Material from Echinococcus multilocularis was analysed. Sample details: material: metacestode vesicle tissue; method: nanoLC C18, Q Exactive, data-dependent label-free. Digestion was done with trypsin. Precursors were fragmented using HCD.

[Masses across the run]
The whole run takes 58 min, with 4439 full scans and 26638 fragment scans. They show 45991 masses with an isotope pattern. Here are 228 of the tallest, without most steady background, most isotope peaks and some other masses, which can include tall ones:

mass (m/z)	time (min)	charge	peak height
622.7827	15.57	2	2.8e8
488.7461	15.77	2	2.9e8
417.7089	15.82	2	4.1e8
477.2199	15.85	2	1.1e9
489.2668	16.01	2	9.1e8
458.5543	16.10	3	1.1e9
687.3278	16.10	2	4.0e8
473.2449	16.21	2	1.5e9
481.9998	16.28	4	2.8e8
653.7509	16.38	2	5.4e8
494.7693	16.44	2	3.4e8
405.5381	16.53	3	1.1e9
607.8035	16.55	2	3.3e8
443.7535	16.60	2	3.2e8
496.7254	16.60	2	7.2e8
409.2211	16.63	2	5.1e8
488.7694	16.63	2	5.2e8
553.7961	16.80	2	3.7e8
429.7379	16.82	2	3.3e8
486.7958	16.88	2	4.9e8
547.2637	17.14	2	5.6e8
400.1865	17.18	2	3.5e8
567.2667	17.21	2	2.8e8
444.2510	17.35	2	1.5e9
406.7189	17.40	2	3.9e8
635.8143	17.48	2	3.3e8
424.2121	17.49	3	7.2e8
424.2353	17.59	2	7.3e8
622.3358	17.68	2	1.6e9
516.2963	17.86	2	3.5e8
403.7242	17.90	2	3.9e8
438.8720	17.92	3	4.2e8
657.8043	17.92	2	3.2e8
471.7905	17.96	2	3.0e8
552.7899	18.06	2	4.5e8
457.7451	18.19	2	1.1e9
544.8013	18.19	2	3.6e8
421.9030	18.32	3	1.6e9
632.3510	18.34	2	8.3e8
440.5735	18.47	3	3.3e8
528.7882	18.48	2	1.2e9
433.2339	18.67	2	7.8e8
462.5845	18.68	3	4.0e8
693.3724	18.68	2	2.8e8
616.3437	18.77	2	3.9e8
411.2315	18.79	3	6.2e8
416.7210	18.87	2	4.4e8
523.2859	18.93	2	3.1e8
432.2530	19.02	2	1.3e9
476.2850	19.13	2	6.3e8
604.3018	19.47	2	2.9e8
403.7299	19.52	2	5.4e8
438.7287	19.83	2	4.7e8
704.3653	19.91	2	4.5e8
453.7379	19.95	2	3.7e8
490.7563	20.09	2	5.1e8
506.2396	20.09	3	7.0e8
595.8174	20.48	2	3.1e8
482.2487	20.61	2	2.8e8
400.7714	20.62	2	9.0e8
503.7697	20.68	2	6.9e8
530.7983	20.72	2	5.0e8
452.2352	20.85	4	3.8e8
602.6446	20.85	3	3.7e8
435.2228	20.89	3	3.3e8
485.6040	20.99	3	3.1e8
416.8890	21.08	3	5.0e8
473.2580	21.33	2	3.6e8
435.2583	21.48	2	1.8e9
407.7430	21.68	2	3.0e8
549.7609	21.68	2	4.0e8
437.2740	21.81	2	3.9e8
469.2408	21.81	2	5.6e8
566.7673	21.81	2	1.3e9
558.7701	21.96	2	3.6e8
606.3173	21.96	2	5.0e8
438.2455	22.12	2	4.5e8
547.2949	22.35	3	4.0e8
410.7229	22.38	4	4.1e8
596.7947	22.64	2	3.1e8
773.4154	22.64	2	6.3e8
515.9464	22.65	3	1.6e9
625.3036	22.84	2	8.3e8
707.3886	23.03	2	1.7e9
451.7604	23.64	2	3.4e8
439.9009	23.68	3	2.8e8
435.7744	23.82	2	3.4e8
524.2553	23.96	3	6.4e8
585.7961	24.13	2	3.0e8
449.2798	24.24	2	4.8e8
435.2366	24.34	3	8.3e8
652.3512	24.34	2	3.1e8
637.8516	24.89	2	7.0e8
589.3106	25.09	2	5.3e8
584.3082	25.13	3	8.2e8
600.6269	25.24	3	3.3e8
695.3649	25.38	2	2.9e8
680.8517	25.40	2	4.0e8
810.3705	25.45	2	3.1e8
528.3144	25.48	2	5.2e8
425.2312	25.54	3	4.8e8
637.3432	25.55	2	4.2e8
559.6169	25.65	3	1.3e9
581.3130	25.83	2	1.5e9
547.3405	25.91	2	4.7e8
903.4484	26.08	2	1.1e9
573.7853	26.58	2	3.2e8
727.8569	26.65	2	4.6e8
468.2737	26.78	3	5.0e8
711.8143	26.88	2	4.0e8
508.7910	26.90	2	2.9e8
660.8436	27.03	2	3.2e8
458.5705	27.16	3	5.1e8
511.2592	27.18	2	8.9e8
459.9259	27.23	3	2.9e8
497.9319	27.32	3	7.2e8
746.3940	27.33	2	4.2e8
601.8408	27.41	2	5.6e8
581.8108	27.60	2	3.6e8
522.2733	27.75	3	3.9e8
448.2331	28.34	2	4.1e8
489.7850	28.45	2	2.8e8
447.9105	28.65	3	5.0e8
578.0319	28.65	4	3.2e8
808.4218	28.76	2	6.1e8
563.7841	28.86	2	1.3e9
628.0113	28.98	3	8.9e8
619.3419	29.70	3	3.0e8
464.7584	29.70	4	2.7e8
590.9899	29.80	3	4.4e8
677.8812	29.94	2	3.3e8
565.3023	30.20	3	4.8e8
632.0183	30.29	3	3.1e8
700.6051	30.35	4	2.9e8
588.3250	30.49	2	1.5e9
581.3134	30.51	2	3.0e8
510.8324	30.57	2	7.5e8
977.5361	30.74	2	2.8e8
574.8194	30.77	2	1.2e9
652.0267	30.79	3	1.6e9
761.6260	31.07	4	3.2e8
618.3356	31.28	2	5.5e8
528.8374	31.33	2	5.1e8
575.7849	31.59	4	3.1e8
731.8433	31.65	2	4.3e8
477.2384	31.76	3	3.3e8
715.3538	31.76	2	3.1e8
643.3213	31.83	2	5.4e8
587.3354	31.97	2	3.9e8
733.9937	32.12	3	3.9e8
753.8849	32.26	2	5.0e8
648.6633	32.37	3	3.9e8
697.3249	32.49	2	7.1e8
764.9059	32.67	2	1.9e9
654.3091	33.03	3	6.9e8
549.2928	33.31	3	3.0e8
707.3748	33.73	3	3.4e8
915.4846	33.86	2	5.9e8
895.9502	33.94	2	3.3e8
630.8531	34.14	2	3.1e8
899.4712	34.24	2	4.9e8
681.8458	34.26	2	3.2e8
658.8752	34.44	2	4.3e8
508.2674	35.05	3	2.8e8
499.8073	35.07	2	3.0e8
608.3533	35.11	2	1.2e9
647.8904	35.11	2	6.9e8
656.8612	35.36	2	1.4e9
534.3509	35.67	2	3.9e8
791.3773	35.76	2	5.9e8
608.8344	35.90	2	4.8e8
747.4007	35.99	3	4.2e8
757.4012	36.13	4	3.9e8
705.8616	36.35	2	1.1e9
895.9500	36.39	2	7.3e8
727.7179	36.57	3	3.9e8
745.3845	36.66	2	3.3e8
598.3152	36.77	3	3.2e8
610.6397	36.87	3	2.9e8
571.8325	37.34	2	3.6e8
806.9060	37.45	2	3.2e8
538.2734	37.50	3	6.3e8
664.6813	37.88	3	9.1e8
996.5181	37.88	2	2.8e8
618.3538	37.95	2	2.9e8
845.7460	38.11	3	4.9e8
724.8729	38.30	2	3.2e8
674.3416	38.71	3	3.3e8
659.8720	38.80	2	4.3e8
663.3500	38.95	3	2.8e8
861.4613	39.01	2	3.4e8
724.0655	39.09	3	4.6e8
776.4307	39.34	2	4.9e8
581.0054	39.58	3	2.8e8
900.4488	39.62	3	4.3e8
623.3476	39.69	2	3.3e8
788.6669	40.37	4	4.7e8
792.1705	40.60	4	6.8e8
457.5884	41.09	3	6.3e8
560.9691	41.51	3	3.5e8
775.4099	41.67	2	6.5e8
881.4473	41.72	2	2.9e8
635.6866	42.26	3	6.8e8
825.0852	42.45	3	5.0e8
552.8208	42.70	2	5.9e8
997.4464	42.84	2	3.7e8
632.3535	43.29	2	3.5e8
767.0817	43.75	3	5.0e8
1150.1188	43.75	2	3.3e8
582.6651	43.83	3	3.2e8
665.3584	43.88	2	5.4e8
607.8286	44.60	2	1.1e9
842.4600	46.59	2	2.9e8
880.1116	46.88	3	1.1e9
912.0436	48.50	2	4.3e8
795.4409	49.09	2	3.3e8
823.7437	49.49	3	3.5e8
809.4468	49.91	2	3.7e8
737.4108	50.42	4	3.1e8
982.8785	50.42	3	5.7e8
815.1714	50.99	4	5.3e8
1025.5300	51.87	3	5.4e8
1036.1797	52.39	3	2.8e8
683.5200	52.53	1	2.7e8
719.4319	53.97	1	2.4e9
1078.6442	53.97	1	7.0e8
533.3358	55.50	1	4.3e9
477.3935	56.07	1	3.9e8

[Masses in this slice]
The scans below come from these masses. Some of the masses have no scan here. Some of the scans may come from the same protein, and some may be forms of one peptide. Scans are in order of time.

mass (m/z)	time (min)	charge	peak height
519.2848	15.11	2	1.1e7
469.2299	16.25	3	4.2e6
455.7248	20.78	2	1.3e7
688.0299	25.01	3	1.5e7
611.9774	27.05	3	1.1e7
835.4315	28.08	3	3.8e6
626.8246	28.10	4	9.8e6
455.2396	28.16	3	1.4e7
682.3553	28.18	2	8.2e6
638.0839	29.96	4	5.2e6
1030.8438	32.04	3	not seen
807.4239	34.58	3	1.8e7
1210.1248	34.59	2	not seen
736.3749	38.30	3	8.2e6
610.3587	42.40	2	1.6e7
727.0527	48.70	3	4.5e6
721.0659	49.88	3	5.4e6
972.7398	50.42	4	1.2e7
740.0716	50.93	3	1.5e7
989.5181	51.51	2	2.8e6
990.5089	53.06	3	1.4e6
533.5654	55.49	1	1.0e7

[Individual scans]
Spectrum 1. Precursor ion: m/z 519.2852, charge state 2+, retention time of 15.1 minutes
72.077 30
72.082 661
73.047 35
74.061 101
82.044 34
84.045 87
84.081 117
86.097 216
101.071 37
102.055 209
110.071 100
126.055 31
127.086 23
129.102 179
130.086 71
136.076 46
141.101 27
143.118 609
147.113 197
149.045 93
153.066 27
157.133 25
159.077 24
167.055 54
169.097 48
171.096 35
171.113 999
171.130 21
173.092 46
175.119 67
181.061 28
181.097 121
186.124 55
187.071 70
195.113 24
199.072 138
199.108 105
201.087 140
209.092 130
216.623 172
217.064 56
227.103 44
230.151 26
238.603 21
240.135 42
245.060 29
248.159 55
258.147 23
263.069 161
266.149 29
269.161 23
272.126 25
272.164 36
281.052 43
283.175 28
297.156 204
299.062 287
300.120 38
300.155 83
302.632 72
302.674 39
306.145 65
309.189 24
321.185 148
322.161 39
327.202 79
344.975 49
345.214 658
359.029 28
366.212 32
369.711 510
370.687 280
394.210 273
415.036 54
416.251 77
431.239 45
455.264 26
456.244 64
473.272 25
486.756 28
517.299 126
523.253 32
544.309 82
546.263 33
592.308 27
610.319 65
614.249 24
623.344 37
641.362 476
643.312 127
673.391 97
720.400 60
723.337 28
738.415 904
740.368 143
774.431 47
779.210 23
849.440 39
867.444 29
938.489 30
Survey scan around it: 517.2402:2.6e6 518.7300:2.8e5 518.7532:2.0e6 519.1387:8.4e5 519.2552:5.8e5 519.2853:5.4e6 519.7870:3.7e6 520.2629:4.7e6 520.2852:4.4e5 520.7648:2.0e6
Peptide call: VAEPPAQPTK (0.99)
Peak labels:
Imm-V	72.082
Imm-T	74.061
Imm-E-H2O	84.045
Imm-K-NH3	84.081
Imm-Q	101.071
Imm-E	102.055
y_1-H2O+	129.102
y_1-NH3+	130.086
internal PA-CO	141.101
a_2+	143.118
y_1+	147.113
internal PA	169.097
b_2+	171.113
internal AE-CO	173.092
internal PT-H2O	181.097
internal PP	195.113
internal PT	199.108
internal AE	201.087
internal EP-H2O	209.092
internal EP	227.103
y_2-H2O+	230.151
y_2+	248.159
internal PPA	266.149
a_3+	272.164
internal PAQ	297.156
b_3+	300.155
y_6++	321.185
y_3-H2O+	327.202
y_3+	345.214
y_7++	369.711
internal PPAQ	394.210
y_4-H2O+	455.264
y_4-NH3+	456.244
y_4+	473.272
y_5+	544.309
internal PPAQPT	592.308
y_6+	641.362
y_7-H2O+	720.400
y_7+	738.415
y_8-H2O+	849.440
y_9+	938.489
Probably co-isolated: EGIPPDQQR (2+), giving y_1+ 175.119, b_2+ 187.071, y_3+ 431.239, y_4+ 546.263, y_5+ 643.312, y_6+ 740.368

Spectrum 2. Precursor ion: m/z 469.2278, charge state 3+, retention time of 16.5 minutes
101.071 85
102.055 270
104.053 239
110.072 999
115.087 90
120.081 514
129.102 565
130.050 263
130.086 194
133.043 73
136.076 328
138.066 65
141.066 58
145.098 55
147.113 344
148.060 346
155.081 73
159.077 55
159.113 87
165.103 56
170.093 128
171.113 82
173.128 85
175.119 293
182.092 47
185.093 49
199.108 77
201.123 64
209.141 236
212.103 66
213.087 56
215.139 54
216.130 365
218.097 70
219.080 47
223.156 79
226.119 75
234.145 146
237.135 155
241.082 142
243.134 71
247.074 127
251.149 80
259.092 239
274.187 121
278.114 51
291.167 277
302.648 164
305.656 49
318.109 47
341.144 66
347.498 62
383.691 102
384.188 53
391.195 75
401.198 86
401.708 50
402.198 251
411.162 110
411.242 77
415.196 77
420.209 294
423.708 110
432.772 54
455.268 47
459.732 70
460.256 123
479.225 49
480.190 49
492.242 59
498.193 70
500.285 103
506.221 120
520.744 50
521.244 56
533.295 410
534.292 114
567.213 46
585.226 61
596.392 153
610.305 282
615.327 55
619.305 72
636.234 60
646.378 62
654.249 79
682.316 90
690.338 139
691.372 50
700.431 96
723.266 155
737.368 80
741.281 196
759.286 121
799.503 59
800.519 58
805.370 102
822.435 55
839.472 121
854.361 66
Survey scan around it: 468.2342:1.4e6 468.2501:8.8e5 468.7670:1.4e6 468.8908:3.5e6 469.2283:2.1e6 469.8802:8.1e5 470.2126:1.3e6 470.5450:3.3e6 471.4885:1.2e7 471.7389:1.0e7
Peptide call: SGEHSSSSLLEGSK as its M+1 isotope (0.99)
Peak labels:
Imm-E	102.055
Imm-H	110.072
y_1-H2O+	129.102
y_1-NH3+	130.086
y_1+	147.113
y_2+	234.145
y_3+	291.167
y_4-H2O+	402.198
b_4+	411.162
y_4+	420.209
b_5+	498.193
y_5+	533.295
b_6-H2O+	567.213
b_6+	585.226
y_6+	646.378
b_7-H2O+	654.249
b_8-H2O+	741.281
b_8+	759.286
b_9-H2O+	854.361

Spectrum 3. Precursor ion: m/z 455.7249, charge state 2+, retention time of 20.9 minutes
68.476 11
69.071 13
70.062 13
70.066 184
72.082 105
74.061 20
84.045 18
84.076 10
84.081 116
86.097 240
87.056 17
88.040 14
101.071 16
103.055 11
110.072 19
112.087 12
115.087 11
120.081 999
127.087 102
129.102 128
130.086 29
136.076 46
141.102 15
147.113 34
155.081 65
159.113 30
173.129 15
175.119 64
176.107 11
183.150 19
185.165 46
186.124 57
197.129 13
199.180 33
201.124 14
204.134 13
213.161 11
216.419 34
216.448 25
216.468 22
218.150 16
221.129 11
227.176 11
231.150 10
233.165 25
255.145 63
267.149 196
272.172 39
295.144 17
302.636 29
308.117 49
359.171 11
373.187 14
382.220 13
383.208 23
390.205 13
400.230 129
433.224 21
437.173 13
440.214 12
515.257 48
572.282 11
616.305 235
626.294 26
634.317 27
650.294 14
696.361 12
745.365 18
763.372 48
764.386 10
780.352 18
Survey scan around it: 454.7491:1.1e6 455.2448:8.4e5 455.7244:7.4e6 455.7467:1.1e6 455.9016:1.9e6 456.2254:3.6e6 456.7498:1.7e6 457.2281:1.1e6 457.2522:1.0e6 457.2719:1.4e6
Peptide call: FFTDQPR (0.99)
Peak labels:
Imm-P	70.066
Imm-T	74.061
Imm-Q-NH3	84.045
Imm-D	88.040
Imm-Q	101.071
Imm-R-NH3	112.087
Imm-F	120.081
y_1+	175.119
y_2-NH3+	255.145
a_2+	267.149
y_2+	272.172
b_2+	295.144
y_6-H2O++	373.187
y_3-H2O+	382.220
y_3-NH3+	383.208
y_3+	400.230
y_4+	515.257
y_5+	616.305
y_6-H2O+	745.365
y_6+	763.372

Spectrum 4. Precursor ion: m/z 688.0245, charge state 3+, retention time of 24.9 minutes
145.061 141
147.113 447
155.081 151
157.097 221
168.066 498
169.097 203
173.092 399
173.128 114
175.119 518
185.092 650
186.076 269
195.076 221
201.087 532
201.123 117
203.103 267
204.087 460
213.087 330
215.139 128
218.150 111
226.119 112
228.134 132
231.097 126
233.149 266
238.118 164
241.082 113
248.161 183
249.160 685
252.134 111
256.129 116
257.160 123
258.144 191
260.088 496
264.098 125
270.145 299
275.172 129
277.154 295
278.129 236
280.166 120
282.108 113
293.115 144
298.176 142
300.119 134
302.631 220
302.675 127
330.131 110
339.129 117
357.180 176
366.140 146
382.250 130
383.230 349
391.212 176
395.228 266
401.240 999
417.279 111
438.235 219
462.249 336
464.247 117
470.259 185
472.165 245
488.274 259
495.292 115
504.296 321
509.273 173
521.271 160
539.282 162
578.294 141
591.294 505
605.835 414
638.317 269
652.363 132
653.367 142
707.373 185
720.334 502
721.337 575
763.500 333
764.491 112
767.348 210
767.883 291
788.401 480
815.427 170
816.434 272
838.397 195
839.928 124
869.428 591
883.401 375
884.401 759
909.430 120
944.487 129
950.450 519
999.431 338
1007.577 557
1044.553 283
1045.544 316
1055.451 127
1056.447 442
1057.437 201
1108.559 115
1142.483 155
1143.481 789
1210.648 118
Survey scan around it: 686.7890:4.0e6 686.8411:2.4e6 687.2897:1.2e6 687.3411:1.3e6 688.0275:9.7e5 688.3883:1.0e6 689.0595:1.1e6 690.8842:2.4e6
Peptide call: SPISPSGSQIDDDPKLIHR (0.35)
Peak labels:
a_2+	157.097
y_1+	175.119
b_2+	185.092
b_3-H2O+	280.166
b_3+	298.176
y_6++	382.250
b_5-H2O+	464.247
y_8-H2O++	488.274
y_6+	763.500
b_18++	944.487

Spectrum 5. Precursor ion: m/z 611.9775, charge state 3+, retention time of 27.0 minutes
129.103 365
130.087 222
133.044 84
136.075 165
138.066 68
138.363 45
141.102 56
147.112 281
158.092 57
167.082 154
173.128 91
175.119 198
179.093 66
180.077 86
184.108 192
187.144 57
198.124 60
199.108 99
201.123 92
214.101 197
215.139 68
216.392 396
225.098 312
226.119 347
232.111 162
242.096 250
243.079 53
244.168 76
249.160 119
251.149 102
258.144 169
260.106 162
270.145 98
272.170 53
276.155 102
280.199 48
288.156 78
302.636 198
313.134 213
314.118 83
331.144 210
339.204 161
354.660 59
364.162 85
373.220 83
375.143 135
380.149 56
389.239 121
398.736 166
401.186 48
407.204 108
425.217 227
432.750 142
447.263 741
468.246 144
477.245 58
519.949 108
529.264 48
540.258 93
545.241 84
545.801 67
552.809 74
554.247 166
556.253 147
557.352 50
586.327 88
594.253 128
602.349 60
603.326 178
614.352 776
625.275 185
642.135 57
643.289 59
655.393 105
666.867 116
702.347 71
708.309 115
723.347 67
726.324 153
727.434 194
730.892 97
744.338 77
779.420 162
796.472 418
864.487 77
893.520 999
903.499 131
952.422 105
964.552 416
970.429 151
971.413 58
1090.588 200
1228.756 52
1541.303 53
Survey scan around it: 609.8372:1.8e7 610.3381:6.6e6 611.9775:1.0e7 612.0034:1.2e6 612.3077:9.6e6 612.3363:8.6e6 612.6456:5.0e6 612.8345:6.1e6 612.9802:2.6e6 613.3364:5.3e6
Peptide call: HSSLMSTPEHLPQLEK (0.99)
Peak labels:
y_1-H2O+	129.103
y_1-NH3+	130.087
y_1+	147.112
b_2+	225.098
y_2-H2O+	258.144
internal SSL-H2O	270.145
y_2+	276.155
internal SSL	288.156
internal LPQ	339.204
internal PEH	364.162
y_3+	389.239
b_4-H2O+	407.204
b_4+	425.217
y_7++	432.750
internal PQLE	468.246
internal PEHL	477.245
b_10-H2O++	545.241
y_9++	545.801
b_10++	554.247
b_5+	556.253
y_5+	614.352
b_6-H2O+	625.275
b_6+	643.289
b_13++	723.347
b_7-H2O+	726.324
y_6+	727.434
b_7+	744.338
y_7+	864.487
b_9-H2O+	952.422
b_9+	970.429
y_9+	1090.588

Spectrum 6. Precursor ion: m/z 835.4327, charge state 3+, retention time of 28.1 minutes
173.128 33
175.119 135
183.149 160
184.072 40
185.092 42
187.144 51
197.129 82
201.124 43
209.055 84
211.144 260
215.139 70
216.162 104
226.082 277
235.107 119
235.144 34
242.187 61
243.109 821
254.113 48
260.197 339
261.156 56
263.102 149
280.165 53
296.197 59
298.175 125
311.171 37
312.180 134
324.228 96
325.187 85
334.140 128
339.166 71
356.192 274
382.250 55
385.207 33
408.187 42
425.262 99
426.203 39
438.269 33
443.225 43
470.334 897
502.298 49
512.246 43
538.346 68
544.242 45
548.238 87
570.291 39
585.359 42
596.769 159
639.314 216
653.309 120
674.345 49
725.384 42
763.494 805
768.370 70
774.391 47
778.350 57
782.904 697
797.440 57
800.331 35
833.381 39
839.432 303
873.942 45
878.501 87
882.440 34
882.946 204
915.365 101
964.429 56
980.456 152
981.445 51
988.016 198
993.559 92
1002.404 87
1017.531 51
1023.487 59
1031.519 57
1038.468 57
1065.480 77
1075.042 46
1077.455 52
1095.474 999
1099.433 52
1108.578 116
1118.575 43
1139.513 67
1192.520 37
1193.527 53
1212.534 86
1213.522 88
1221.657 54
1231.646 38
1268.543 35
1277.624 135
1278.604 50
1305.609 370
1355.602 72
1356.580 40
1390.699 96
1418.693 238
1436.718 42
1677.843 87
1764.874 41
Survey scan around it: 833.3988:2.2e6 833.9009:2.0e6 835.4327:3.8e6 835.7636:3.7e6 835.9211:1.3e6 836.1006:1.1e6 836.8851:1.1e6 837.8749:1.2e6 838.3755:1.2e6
Peptide call: NQISSPISPSGSQIDDDPKLIHR (0.99)
Peak labels:
y_1+	175.119
b_2-NH3+	226.082
b_2+	243.109
internal SPI-H2O	280.165
internal SPI	298.175
y_2+	312.180
b_3-NH3+	339.166
b_3+	356.192
y_6++	382.250
internal ISSP	385.207
y_3+	425.262
b_4-NH3+	426.203
b_4+	443.225
b_5-H2O+	512.246
y_4+	538.346
internal PSGSQI	570.291
y_6+	763.494
y_15++	839.432
y_16-H2O++	873.942
y_16++	882.946
y_18++	988.016
y_20++	1075.042
y_9+	1108.578
y_10+	1221.657
y_15+	1677.843
y_16+	1764.874

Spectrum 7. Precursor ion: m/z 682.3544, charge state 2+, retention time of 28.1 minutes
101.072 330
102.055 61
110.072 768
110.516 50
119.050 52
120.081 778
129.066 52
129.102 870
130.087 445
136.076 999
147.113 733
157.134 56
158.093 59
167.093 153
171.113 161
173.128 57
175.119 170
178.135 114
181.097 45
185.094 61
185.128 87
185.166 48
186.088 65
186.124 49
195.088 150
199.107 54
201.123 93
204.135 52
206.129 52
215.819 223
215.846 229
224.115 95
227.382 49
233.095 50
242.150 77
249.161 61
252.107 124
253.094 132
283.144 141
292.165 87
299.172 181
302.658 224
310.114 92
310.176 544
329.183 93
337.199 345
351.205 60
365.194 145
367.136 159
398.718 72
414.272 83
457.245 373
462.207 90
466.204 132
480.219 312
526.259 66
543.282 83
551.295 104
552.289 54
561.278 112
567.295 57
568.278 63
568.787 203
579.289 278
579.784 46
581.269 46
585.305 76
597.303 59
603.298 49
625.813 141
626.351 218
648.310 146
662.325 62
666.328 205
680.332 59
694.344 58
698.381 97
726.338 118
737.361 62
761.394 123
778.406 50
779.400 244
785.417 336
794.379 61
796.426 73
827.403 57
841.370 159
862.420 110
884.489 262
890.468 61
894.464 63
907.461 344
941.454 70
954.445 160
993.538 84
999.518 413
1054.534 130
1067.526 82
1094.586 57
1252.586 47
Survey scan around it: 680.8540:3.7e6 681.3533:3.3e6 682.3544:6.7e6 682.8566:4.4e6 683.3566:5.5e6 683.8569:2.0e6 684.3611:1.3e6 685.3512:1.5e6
Peptide call: LGGHDVSLQFYK (0.99)
Peak labels:
Imm-Q	101.072
Imm-H	110.072
Imm-F	120.081
y_1-H2O+	129.102
y_1-NH3+	130.087
Imm-Y	136.076
y_1+	147.113
internal GH-CO	167.093
b_2+	171.113
internal SL-CO	173.128
internal GH	195.088
internal SL	201.123
internal LQ	242.150
internal GGH	252.107
internal HD	253.094
y_2-H2O+	292.165
internal GHD	310.114
y_2+	310.176
internal SLQ	329.183
a_4+	337.199
b_4+	365.194
internal GGHD	367.136
y_3+	457.245
b_5-H2O+	462.207
b_5+	480.219
a_6+	551.295
b_6-H2O+	561.278
y_4-H2O+	567.295
y_4-NH3+	568.278
y_9++	568.787
b_6+	579.289
y_4+	585.305
y_10++	597.303
y_11++	625.813
b_7-H2O+	648.310
b_7+	666.328
y_5+	698.381
b_8-H2O+	761.394
b_8+	779.400
y_6+	785.417
y_7+	884.489
b_9+	907.461
y_8+	999.518
b_10+	1054.534

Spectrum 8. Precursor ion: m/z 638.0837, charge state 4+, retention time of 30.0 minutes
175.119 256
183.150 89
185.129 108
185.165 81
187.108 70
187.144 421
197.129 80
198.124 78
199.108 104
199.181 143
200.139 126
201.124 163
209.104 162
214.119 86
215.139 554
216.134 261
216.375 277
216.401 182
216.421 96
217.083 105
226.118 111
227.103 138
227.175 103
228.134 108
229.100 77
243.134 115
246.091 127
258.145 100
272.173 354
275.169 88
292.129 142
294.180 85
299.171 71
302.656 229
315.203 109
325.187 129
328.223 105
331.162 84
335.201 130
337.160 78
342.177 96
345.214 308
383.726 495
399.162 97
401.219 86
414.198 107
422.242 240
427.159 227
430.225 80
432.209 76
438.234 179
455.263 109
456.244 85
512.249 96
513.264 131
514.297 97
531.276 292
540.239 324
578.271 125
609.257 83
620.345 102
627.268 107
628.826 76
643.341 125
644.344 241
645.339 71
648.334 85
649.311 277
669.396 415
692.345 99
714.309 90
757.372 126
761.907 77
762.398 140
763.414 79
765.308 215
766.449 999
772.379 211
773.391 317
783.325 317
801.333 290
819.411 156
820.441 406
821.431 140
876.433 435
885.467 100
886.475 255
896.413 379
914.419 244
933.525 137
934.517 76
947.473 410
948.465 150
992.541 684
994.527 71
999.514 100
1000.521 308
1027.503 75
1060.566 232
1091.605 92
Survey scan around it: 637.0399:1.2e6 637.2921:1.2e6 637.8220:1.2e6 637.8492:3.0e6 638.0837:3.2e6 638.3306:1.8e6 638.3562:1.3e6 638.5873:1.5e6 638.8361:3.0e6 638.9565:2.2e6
Peptide call: SSDHISSSLLTDSKVPEPPVQPTK (0.99)
Peak labels:
y_4-H2O++	228.134
internal PPV	294.180
internal SKV	315.203
internal PVQ	325.187
internal LLT	328.223
internal DSK	331.162
y_6++	335.201
y_3+	345.214
y_7++	383.726
a_4+	399.162
internal PPVQ	422.242
b_4+	427.159
internal TDSK	432.209
y_4-H2O+	455.263
y_4-NH3+	456.244
a_5+	512.249
b_5+	540.239
b_6-H2O+	609.257
b_6+	627.268
internal PEPPVQ	648.334
y_6+	669.396
b_7+	714.309
y_14++	761.907
y_7+	766.449
b_8-H2O+	783.325
b_8+	801.333
b_16-NH3++	819.411
y_23+++	821.431
b_9-H2O+	896.413
b_9+	914.419
y_9+	992.541
a_10+	999.514
b_10+	1027.503
y_10+	1091.605

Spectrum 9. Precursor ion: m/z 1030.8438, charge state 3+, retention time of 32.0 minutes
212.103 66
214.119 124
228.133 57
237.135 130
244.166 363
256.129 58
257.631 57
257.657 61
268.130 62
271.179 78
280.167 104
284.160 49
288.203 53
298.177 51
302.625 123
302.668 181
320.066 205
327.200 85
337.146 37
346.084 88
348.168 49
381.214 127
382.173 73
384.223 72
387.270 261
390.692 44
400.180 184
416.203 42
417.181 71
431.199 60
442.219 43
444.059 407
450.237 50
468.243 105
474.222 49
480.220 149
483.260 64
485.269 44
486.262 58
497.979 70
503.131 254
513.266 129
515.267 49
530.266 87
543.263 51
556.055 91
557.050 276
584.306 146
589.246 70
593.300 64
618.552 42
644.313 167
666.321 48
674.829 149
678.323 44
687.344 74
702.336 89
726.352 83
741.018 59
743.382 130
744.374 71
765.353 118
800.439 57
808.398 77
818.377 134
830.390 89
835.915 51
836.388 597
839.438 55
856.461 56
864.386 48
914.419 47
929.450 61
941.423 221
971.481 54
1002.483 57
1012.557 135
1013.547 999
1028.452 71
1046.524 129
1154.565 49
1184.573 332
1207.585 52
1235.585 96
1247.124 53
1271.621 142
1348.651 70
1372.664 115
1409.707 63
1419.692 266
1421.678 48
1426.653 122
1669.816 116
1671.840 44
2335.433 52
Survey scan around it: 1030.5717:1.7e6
Peptide call: HVENPTSAPSTNLAPSLTSPSAVQIDDDPK as its M+2 isotope (0.99)
Peak labels:
b_2+	237.135
y_2+	244.166
internal SAP	256.129
internal PSL-H2O	280.167
internal PSL	298.177
b_3-H2O+	348.168
y_4+	474.222
b_4+	480.220
internal PSAVQ	483.260
internal PSTNL	513.266
internal PSTNLA	584.306
y_5+	589.246
b_13-NH3++	666.321
b_13++	674.829
b_6+	678.323
y_6+	702.336
y_14++	743.382
b_7+	765.353
a_8+	808.398
b_8-H2O+	818.377
y_7+	830.390
b_8+	836.388
y_8+	929.450
y_11+	1184.573
y_12+	1271.621
b_13+	1348.651
y_13+	1372.664
b_14+	1419.692
y_16+	1669.816

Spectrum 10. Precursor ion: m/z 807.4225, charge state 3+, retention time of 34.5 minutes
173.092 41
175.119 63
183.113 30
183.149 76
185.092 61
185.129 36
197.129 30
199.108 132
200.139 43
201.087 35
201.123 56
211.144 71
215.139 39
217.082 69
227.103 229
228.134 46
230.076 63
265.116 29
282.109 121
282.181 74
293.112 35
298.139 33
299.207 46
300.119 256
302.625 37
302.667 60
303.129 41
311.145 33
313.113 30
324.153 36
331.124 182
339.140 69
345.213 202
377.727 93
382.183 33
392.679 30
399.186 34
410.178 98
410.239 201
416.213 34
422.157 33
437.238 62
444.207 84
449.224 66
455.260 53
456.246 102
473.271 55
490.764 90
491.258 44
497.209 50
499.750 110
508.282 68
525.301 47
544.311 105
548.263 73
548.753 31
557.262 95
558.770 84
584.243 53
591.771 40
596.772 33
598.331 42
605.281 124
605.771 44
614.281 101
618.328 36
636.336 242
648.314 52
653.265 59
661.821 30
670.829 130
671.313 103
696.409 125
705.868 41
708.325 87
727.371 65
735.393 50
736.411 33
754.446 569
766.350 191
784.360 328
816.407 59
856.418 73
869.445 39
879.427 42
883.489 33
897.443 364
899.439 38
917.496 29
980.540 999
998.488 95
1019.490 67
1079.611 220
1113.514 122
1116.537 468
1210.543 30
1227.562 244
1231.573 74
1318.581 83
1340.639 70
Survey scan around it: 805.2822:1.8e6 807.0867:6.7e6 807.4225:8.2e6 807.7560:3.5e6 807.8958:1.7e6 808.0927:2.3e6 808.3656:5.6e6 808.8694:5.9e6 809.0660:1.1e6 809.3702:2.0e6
Peptide call: SGGHASSSLLTDNIVPEPLAQPTK as its M+1 isotope (0.99)
Peak labels:
internal SL-H2O	183.113
internal PL-CO	183.149
internal LA	185.129
internal VP	197.129
internal PT	199.108
internal SL	201.123
internal PL	211.144
internal LT	215.139
internal TD	217.082
internal PE	227.103
y_4-H2O++	228.134
internal DN	230.076
internal PLA	282.181
a_4+	311.145
internal TDN-H2O	313.113
internal PEP	324.153
internal TDN	331.124
b_4+	339.140
y_3+	345.213
y_7++	377.727
a_5+	382.183
b_9++	392.679
b_5+	410.178
internal PLAQ	410.239
internal PEPL	437.238
internal LTDN	444.207
b_10++	449.224
y_4-H2O+	455.260
y_4-NH3+	456.246
y_4+	473.271
b_6+	497.209
b_11++	499.750
y_5+	544.311
b_12-H2O++	548.263
b_12++	557.262
b_7+	584.243
b_13-H2O++	605.281
b_13-NH3++	605.771
b_13++	614.281
internal PEPLAQ	636.336
b_8-H2O+	653.265
b_14-H2O++	661.821
b_14++	670.829
y_7+	754.446
b_9-H2O+	766.350
b_9+	784.360
a_10+	869.445
b_10-H2O+	879.427
y_8+	883.489
b_10+	897.443
y_9+	980.540
b_11+	998.488
y_10+	1079.611
b_12+	1113.514
b_13-NH3+	1210.543
b_13+	1227.562
b_14+	1340.639

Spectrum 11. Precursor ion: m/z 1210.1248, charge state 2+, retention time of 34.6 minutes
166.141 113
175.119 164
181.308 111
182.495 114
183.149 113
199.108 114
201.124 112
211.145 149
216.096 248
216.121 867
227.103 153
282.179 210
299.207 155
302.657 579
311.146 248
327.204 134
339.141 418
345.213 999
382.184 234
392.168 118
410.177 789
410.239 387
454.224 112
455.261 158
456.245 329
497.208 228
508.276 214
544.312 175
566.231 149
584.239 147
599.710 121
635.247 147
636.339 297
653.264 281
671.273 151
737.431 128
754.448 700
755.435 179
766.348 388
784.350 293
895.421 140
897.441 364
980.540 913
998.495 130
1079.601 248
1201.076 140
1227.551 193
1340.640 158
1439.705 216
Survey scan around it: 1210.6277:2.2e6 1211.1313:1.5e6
Peptide call: SGGHASSSLLTDNIVPEPLAQPTK (0.99)
Peak labels:
internal PL-CO	183.149
internal PT	199.108
internal SL	201.124
internal PL	211.145
internal PE	227.103
internal PLA	282.179
a_4+	311.146
y_3-H2O+	327.204
b_4+	339.141
y_3+	345.213
a_5+	382.184
b_5-H2O+	392.168
b_5+	410.177
internal PLAQ	410.239
y_4-H2O+	455.261
y_4-NH3+	456.245
b_6+	497.208
internal PEPLA	508.276
y_5+	544.312
b_7-H2O+	566.231
b_7+	584.239
b_8-H2O+	653.264
b_8+	671.273
y_7-NH3+	737.431
y_7+	754.448
b_9-H2O+	766.348
b_9+	784.350
b_10+	897.441
y_9+	980.540
b_11+	998.495
y_10+	1079.601
b_13+	1227.551
b_14+	1340.640
b_15+	1439.705

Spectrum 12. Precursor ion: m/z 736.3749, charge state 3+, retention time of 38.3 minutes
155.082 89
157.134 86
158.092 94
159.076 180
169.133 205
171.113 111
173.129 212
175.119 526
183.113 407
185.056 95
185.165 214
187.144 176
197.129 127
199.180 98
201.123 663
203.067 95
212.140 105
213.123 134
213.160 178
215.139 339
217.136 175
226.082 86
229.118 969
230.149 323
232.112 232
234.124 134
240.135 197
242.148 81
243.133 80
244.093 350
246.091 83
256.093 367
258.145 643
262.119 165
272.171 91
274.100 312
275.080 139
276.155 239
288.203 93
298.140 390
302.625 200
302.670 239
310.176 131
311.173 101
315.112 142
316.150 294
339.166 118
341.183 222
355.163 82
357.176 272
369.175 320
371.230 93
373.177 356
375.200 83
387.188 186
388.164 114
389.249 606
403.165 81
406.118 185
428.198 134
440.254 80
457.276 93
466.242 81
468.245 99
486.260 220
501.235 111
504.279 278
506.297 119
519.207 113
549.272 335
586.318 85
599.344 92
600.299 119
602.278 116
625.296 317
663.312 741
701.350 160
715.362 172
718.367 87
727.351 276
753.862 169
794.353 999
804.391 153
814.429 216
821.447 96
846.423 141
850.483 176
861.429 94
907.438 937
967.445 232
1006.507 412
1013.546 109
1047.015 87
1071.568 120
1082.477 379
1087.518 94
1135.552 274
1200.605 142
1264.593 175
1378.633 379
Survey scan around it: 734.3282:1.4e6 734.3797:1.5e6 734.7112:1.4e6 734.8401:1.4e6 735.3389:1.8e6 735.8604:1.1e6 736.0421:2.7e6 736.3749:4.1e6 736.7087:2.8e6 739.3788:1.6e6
Peptide call: IDSAVLTKNEEVLMNC(cam)IEK as its M+1 isotope (0.99)
Peak labels:
internal SA	159.076
internal AV	171.113
internal DS-H2O	185.056
internal VL-CO	185.165
internal LT-CO	187.144
internal LT-H2O	197.129
a_2+	201.123
internal DS	203.067
internal TK-H2O	212.140
internal VL	213.160
internal LT	215.139
internal NE-H2O	226.082
b_2+	229.118
internal TK	230.149
internal IE	243.133
internal NE	244.093
internal MN	246.091
y_2-H2O+	258.145
internal NC(cam)	275.080
y_2+	276.155
b_3-H2O+	298.140
b_3+	316.150
b_4-H2O+	369.175
y_3-H2O+	371.230
b_4+	387.188
internal NC(cam)I	388.164
internal C(cam)IE	403.165
internal MNC(cam)	406.118
internal LTKN	457.276
b_5-H2O+	468.245
b_5+	486.260
internal LMNC(cam)	519.207
y_4+	549.272
b_6+	599.344
y_5+	663.312
y_12++	753.862
y_6+	794.353
y_13++	804.391
y_7+	907.438
y_8+	1006.507
y_18++	1047.015
b_10+	1071.568
y_9+	1135.552
b_11+	1200.605
y_10+	1264.593
y_11+	1378.633

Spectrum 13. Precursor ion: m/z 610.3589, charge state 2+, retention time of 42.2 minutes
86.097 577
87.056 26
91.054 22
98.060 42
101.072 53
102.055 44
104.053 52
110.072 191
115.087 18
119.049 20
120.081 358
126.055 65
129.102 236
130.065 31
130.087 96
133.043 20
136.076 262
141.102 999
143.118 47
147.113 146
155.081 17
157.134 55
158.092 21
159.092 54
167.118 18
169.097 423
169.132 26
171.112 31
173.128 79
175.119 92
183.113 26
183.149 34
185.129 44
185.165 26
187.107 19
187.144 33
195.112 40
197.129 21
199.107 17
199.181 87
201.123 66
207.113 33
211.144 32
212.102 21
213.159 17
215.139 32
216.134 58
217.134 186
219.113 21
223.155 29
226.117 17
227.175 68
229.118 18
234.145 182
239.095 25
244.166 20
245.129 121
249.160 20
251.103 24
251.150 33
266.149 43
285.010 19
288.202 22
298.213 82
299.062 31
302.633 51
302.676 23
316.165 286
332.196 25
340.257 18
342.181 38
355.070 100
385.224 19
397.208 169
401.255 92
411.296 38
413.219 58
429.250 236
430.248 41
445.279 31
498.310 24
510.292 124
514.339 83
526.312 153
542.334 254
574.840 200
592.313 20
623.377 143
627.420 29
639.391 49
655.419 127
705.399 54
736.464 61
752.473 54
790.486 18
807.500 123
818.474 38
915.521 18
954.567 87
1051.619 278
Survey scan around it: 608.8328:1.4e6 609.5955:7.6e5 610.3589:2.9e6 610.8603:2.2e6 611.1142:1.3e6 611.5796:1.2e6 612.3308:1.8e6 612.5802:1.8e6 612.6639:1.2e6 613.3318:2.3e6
Peptide call: APPFAILLYSK (0.99)
Peak labels:
Imm-L/I	86.097
Imm-F	120.081
y_1-H2O+	129.102
y_1-NH3+	130.087
Imm-Y	136.076
a_2+	141.102
y_1+	147.113
internal AI-CO	157.134
internal PP-CO	167.118
b_2+	169.097
internal AI	185.129
internal PP	195.112
internal IL-CO	199.181
y_2-H2O+	216.134
internal PF-CO	217.134
internal FA	219.113
internal IL	227.175
y_2+	234.145
internal PF	245.129
internal YS	251.103
b_3+	266.149
internal AIL	298.213
internal PFA	316.165
internal FAI	332.196
internal ILL	340.257
internal PPF	342.181
a_4+	385.224
y_3+	397.208
internal AILL	411.296
b_4+	413.219
internal PFAI	429.250
internal FAIL	445.279
y_4+	510.292
y_9++	526.312
internal PFAIL	542.334
y_10++	574.840
y_5+	623.377
internal PPFAIL	639.391
internal PFAILL	655.419
y_6+	736.464
y_7+	807.500
y_8+	954.567
y_9+	1051.619

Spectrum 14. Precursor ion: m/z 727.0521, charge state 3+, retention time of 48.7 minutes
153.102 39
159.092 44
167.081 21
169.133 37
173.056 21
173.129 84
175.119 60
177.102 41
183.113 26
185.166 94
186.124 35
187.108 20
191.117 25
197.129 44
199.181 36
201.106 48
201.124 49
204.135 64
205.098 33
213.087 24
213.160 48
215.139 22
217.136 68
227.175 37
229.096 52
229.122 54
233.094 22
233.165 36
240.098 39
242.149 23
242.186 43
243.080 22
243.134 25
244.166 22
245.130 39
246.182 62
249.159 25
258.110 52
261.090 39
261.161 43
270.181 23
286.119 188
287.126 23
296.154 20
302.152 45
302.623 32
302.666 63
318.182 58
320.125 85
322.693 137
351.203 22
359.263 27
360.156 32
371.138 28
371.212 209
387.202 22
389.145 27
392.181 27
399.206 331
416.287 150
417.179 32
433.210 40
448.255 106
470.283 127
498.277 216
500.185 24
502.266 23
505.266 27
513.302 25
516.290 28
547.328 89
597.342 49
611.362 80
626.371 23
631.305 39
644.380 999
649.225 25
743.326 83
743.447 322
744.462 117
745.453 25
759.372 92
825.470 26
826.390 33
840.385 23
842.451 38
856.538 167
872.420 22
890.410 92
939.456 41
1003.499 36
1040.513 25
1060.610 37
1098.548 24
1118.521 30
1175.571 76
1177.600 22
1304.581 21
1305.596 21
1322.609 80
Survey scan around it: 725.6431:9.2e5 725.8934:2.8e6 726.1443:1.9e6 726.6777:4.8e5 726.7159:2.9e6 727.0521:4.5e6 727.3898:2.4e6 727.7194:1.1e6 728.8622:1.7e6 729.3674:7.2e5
Peptide call: LKEMEQMLDGFLVPMGLVK as its M+1 isotope (0.99)
Peak labels:
b_2+	242.186
y_2+	246.182
internal GLV	270.181
internal PMG	286.119
internal MGL	302.152
internal GFL	318.182
internal DGF	320.125
y_6++	322.693
y_3+	359.263
internal MLD	360.156
internal MEQ-H2O	371.138
internal MEQ	389.145
internal PMGL	399.206
y_4+	416.287
internal MLDG	417.179
internal LDGF	433.210
internal PMGLV	498.277
b_4+	502.266
y_5+	547.328
b_5+	631.305
y_6+	644.380
y_7+	743.447
b_6+	759.372
y_8+	856.538
b_7+	890.410
b_8+	1003.499
y_10+	1060.610
b_9+	1118.521
b_11-NH3+	1305.596
b_11+	1322.609

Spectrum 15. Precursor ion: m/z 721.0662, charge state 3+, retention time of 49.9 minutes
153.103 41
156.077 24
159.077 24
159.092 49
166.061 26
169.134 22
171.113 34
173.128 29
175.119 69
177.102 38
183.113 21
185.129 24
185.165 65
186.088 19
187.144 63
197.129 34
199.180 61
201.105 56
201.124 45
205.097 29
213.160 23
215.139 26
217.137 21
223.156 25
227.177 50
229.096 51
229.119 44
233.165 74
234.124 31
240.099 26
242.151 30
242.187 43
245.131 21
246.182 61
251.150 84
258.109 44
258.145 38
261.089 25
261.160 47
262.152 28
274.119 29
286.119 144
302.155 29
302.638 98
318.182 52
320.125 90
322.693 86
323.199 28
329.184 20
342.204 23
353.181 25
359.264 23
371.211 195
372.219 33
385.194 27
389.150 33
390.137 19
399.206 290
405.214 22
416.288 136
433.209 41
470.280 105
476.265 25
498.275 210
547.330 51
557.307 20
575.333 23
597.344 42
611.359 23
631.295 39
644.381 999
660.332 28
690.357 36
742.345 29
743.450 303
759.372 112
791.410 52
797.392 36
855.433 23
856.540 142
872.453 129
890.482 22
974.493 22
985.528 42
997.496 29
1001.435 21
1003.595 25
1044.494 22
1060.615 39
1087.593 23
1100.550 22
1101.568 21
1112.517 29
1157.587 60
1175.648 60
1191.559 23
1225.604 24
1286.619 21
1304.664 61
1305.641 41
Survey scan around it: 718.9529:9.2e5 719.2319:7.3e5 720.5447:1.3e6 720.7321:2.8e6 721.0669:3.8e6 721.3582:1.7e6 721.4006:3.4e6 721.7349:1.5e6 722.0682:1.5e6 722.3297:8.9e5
Peptide call: LKEMEQLLDGFLVPMGLVK as its M+1 isotope (0.99)
Peak labels:
internal VP-CO	169.134
internal GL	171.113
internal GF-CO	177.102
internal LV-CO	185.165
internal VP	197.129
internal LL-CO	199.180
internal LD-CO	201.124
internal GF	205.097
internal LV	213.160
internal LL	227.177
internal LD	229.119
internal FL-CO	233.165
internal EQ-H2O	240.099
internal QL	242.151
b_2+	242.187
y_2+	246.182
internal EQ	258.109
internal KE	258.145
internal EM	261.089
internal FL	261.160
internal MGL	302.155
internal GFL	318.182
internal DGF	320.125
y_6++	322.693
internal LLD	342.204
y_3+	359.264
internal VPMG	385.194
internal MEQ	389.150
internal PMGL	399.206
y_4+	416.288
internal LDGF	433.209
internal PMGLV	498.275
y_5+	547.330
y_6+	644.381
b_6-NH3+	742.345
y_7+	743.450
b_6+	759.372
b_7-NH3+	855.433
y_8+	856.540
b_7+	872.453
b_8+	985.528
y_9+	1003.595
y_10+	1060.615
b_9+	1100.550
b_10+	1157.587
y_11+	1175.648
b_11+	1304.664

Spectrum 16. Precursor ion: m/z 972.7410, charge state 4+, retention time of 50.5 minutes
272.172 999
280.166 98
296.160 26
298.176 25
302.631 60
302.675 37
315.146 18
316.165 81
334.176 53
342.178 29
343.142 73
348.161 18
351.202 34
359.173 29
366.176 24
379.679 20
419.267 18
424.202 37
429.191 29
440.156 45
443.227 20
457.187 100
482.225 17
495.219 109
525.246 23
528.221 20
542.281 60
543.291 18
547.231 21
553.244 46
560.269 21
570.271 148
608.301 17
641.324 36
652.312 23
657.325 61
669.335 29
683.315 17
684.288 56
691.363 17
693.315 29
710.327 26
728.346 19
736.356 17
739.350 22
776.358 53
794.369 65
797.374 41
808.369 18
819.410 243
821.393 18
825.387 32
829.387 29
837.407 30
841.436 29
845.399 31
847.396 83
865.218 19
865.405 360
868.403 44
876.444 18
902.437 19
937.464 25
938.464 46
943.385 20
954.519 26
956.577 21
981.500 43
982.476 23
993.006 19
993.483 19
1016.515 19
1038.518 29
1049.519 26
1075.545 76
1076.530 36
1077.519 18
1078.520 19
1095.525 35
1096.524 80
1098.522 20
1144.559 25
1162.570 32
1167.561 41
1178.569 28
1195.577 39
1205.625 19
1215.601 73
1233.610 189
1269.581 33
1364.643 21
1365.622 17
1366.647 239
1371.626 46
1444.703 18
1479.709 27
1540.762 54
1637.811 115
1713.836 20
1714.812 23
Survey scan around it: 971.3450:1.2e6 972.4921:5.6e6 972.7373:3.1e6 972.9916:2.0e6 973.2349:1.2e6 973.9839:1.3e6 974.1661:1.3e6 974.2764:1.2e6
Peptide call: HVEEPTTAPISAPMNNLVSFLPPTFVDLALHC(cam)DPR as its M+2 isotope (0.95)
Peak labels:
y_2+	272.172
internal PIS-H2O	280.166
internal PPT	296.160
internal PIS	298.176
internal VSF-H2O	316.165
internal VSF	334.176
internal NNL	342.178
internal PMN	343.142
b_3-H2O+	348.161
b_3+	366.176
b_8-H2O++	424.202
internal PPTF	443.227
internal PMNN	457.187
b_4+	495.219
y_4+	547.231
internal PTFVD	560.269
internal PMNNL	570.271
b_12-H2O++	608.301
internal PPTFVD	657.325
internal PMNNLV	669.335
y_5+	684.288
b_6+	693.315
b_7-H2O+	776.358
b_7+	794.369
y_6+	797.374
y_14++	819.410
a_8+	837.407
b_16++	845.399
b_8-H2O+	847.396
b_8+	865.405
y_7+	868.403
y_8+	981.500
y_17++	993.006
b_10+	1075.545
y_9-H2O+	1078.520
y_9+	1096.524
b_11-H2O+	1144.559
b_11+	1162.570
y_10-NH3+	1178.569
y_10+	1195.577
a_12+	1205.625
b_12-H2O+	1215.601
b_12+	1233.610
b_27-NH3++	1444.703
y_13+	1540.762
y_14+	1637.811

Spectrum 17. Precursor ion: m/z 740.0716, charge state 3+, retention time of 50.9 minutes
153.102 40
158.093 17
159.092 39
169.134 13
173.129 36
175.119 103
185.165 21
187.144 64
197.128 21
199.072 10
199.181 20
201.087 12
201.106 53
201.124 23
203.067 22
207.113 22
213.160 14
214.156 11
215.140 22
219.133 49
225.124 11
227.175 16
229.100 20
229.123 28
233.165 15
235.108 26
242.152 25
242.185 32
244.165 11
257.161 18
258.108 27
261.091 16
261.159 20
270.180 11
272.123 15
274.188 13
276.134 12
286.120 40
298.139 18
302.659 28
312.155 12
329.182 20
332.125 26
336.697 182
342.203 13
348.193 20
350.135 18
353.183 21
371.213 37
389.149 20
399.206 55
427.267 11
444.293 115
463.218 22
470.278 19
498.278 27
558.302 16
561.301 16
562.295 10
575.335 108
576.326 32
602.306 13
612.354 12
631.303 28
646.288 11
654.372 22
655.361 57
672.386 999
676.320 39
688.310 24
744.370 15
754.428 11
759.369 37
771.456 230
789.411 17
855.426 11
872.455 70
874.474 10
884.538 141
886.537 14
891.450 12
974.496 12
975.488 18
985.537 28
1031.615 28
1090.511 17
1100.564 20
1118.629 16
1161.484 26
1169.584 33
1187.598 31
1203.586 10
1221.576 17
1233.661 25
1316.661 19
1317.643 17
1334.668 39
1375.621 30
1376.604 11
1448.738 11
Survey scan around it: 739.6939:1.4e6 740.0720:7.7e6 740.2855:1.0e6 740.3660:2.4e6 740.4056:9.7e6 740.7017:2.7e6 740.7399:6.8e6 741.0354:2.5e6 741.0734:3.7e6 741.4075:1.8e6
Peptide call: LKEMEQLLDSFLVPMGLVR (0.99)
Peak labels:
y_1-NH3+	158.093
internal VP-CO	169.134
y_1+	175.119
internal LV-CO	185.165
internal VP	197.128
internal LL-CO	199.181
internal PM-CO	201.106
internal DS	203.067
internal SF-CO	207.113
internal LV	213.160
internal QL-CO	214.156
internal LL	227.175
internal PM	229.100
internal FL-CO	233.165
internal SF	235.108
internal QL	242.152
b_2+	242.185
y_2-NH3+	257.161
internal EQ	258.108
internal EM	261.091
internal FL	261.159
internal GLV	270.180
y_2+	274.188
internal PMG	286.120
internal DSF-H2O	332.125
y_6++	336.697
internal LLD	342.203
internal SFL	348.193
internal DSF	350.135
internal MEQ	389.149
internal PMGL	399.206
y_4-NH3+	427.267
y_4+	444.293
internal LDSF	463.218
internal PMGLV	498.278
y_5-NH3+	558.302
y_5+	575.335
y_6-NH3+	655.361
y_6+	672.386
y_7-NH3+	754.428
b_6+	759.369
y_7+	771.456
b_7-NH3+	855.426
b_7+	872.455
y_8+	884.538
b_8+	985.537
y_9+	1031.615
b_9+	1100.564
y_10+	1118.629
b_10-H2O+	1169.584
b_10+	1187.598
y_11+	1233.661
b_11-H2O+	1316.661
b_11-NH3+	1317.643
b_11+	1334.668

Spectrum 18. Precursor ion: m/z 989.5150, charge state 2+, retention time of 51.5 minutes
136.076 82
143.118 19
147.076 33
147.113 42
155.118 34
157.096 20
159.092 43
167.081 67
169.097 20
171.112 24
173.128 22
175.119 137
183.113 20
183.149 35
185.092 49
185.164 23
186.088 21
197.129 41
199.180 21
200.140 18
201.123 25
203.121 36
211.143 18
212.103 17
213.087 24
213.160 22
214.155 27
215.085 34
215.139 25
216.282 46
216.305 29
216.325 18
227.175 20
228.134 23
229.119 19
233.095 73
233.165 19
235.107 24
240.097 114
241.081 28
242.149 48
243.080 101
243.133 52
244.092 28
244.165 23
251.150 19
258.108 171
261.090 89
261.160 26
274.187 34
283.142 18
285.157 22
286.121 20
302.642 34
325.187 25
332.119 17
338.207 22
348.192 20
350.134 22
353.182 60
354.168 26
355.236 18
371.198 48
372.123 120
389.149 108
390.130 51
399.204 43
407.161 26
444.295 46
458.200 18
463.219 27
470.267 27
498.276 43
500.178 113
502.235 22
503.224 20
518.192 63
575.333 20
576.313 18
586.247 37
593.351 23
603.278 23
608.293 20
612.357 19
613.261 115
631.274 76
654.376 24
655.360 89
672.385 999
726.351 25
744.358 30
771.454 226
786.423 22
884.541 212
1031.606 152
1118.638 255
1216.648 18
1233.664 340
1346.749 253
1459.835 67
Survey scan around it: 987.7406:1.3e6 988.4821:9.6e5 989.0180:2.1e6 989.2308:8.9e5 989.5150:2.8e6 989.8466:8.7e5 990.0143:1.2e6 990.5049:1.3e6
Peptide call: EMEQLLDSFLVPMGLVR as its M+1 isotope (0.99)
Peak labels:
internal GL-CO	143.118
internal GL	171.112
y_1+	175.119
internal LV-CO	185.164
internal VP	197.129
internal LL-CO	199.180
internal LD-CO	201.123
internal LV	213.160
internal QL-CO	214.155
internal LL	227.175
internal LD	229.119
a_2+	233.095
internal FL-CO	233.165
internal SF	235.107
internal EQ-H2O	240.097
internal QL	242.149
b_2-H2O+	243.080
internal EQ	258.108
b_2+	261.090
internal FL	261.160
y_2+	274.187
internal PMG	286.121
internal SFL	348.192
internal DSF	350.134
internal QLL	355.236
b_3-H2O+	372.123
internal MEQ	389.149
b_3+	390.130
internal PMGL	399.204
y_4+	444.295
internal LDSF	463.219
internal PMGLV	498.276
b_4-H2O+	500.178
internal MEQL	502.235
b_4+	518.192
y_5+	575.333
a_5+	603.278
b_5-H2O+	613.261
b_5+	631.274
y_6-NH3+	655.360
y_6+	672.385
b_6-H2O+	726.351
b_6+	744.358
y_7+	771.454
y_8+	884.541
y_9+	1031.606
y_10+	1118.638
y_11-NH3+	1216.648
y_11+	1233.664
y_12+	1346.749
y_13+	1459.835

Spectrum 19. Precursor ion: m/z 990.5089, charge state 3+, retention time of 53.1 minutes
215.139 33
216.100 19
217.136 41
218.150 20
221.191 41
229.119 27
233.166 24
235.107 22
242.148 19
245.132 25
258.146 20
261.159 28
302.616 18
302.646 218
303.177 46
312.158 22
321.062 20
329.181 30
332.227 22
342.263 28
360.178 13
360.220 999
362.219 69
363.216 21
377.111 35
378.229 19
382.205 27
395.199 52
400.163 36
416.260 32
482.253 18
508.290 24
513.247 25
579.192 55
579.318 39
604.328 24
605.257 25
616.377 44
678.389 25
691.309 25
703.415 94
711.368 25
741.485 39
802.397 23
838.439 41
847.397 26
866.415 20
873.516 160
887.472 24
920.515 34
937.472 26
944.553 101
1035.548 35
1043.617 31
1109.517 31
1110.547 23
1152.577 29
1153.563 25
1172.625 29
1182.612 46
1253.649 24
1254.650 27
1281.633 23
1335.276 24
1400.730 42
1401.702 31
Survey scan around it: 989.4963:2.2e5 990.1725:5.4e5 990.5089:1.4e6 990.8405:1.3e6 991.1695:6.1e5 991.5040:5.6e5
Peptide call: GSEPFSIEELSLFISC(cam)EVAGLSSLIQR as its M+1 isotope (0.90)
Peak labels:
y_2+	303.177
y_3+	416.260
b_6+	605.257
y_5+	616.377
y_6+	703.415
y_8+	873.516
y_9+	944.553
y_10+	1043.617
y_21++	1182.612
y_13-H2O+	1401.702

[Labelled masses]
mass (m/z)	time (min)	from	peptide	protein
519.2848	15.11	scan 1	VAEPPAQPTK	Expressed protein (A0A068Y5Y0)
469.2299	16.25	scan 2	SGEHSSSSLLEGSK as its M+1 isotope	Expressed protein (A0A068Y5Y0)
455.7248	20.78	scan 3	FFTDQPR	Expressed protein (A0A068Y5Y0)
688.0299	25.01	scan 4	SPISPSGSQIDDDPKLIHR (only a guess)	Expressed protein (A0A068Y5Y0), if the peptide is right
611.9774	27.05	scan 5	HSSLMSTPEHLPQLEK	Expressed protein (A0A068Y5Y0)
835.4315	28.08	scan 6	NQISSPISPSGSQIDDDPKLIHR	Expressed protein (A0A068Y5Y0)
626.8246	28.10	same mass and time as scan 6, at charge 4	NQISSPISPSGSQIDDDPKLIHR	Expressed protein (A0A068Y5Y0)
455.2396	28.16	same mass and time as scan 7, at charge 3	LGGHDVSLQFYK	Expressed protein (A0A068Y5Y0)
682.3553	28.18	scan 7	LGGHDVSLQFYK	Expressed protein (A0A068Y5Y0)
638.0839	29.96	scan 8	SSDHISSSLLTDSKVPEPPVQPTK	Expressed protein (A0A068Y5Y0)
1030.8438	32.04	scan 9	HVENPTSAPSTNLAPSLTSPSAVQIDDDPK as its M+2 isotope	Expressed protein (A0A068Y5Y0)
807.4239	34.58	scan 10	SGGHASSSLLTDNIVPEPLAQPTK as its M+1 isotope	Expressed protein (A0A068Y5Y0)
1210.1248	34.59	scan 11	SGGHASSSLLTDNIVPEPLAQPTK	Expressed protein (A0A068Y5Y0)
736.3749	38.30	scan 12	IDSAVLTKNEEVLMNC(cam)IEK as its M+1 isotope	Expressed protein (A0A068Y5Y0)
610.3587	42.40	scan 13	APPFAILLYSK	Expressed protein (A0A068Y5Y0)
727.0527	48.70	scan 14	LKEMEQMLDGFLVPMGLVK as its M+1 isotope	Expressed protein (A0A068Y5Y0)
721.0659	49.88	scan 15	LKEMEQLLDGFLVPMGLVK as its M+1 isotope	Expressed protein (A0A068Y5Y0)
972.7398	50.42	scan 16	HVEEPTTAPISAPMNNLVSFLPPTFVDLALHC(cam)DPR as its M+2 isotope	Expressed protein (A0A068Y5Y0)
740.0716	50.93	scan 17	LKEMEQLLDSFLVPMGLVR	Expressed protein (A0A068Y5Y0)
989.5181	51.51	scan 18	EMEQLLDSFLVPMGLVR as its M+1 isotope	Expressed protein (A0A068Y5Y0)
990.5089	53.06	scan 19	GSEPFSIEELSLFISC(cam)EVAGLSSLIQR as its M+1 isotope	Expressed protein (A0A068Y5Y0)
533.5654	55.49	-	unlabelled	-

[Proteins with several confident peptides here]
- Scans 1, 2, 3, 5, 6, 7, 8, 9, 10, 11, 12, 13, 14, 15, 16, 17, 18 and 19: 17 peptides of Expressed protein (EmuJ_000745900, A0A068Y5Y0). These scans cover residues 136-178, 236-289, 294-312, 348-459, 463-497, 555-573 and 578-604 of its 630 residues. Scan 4 may belong here too.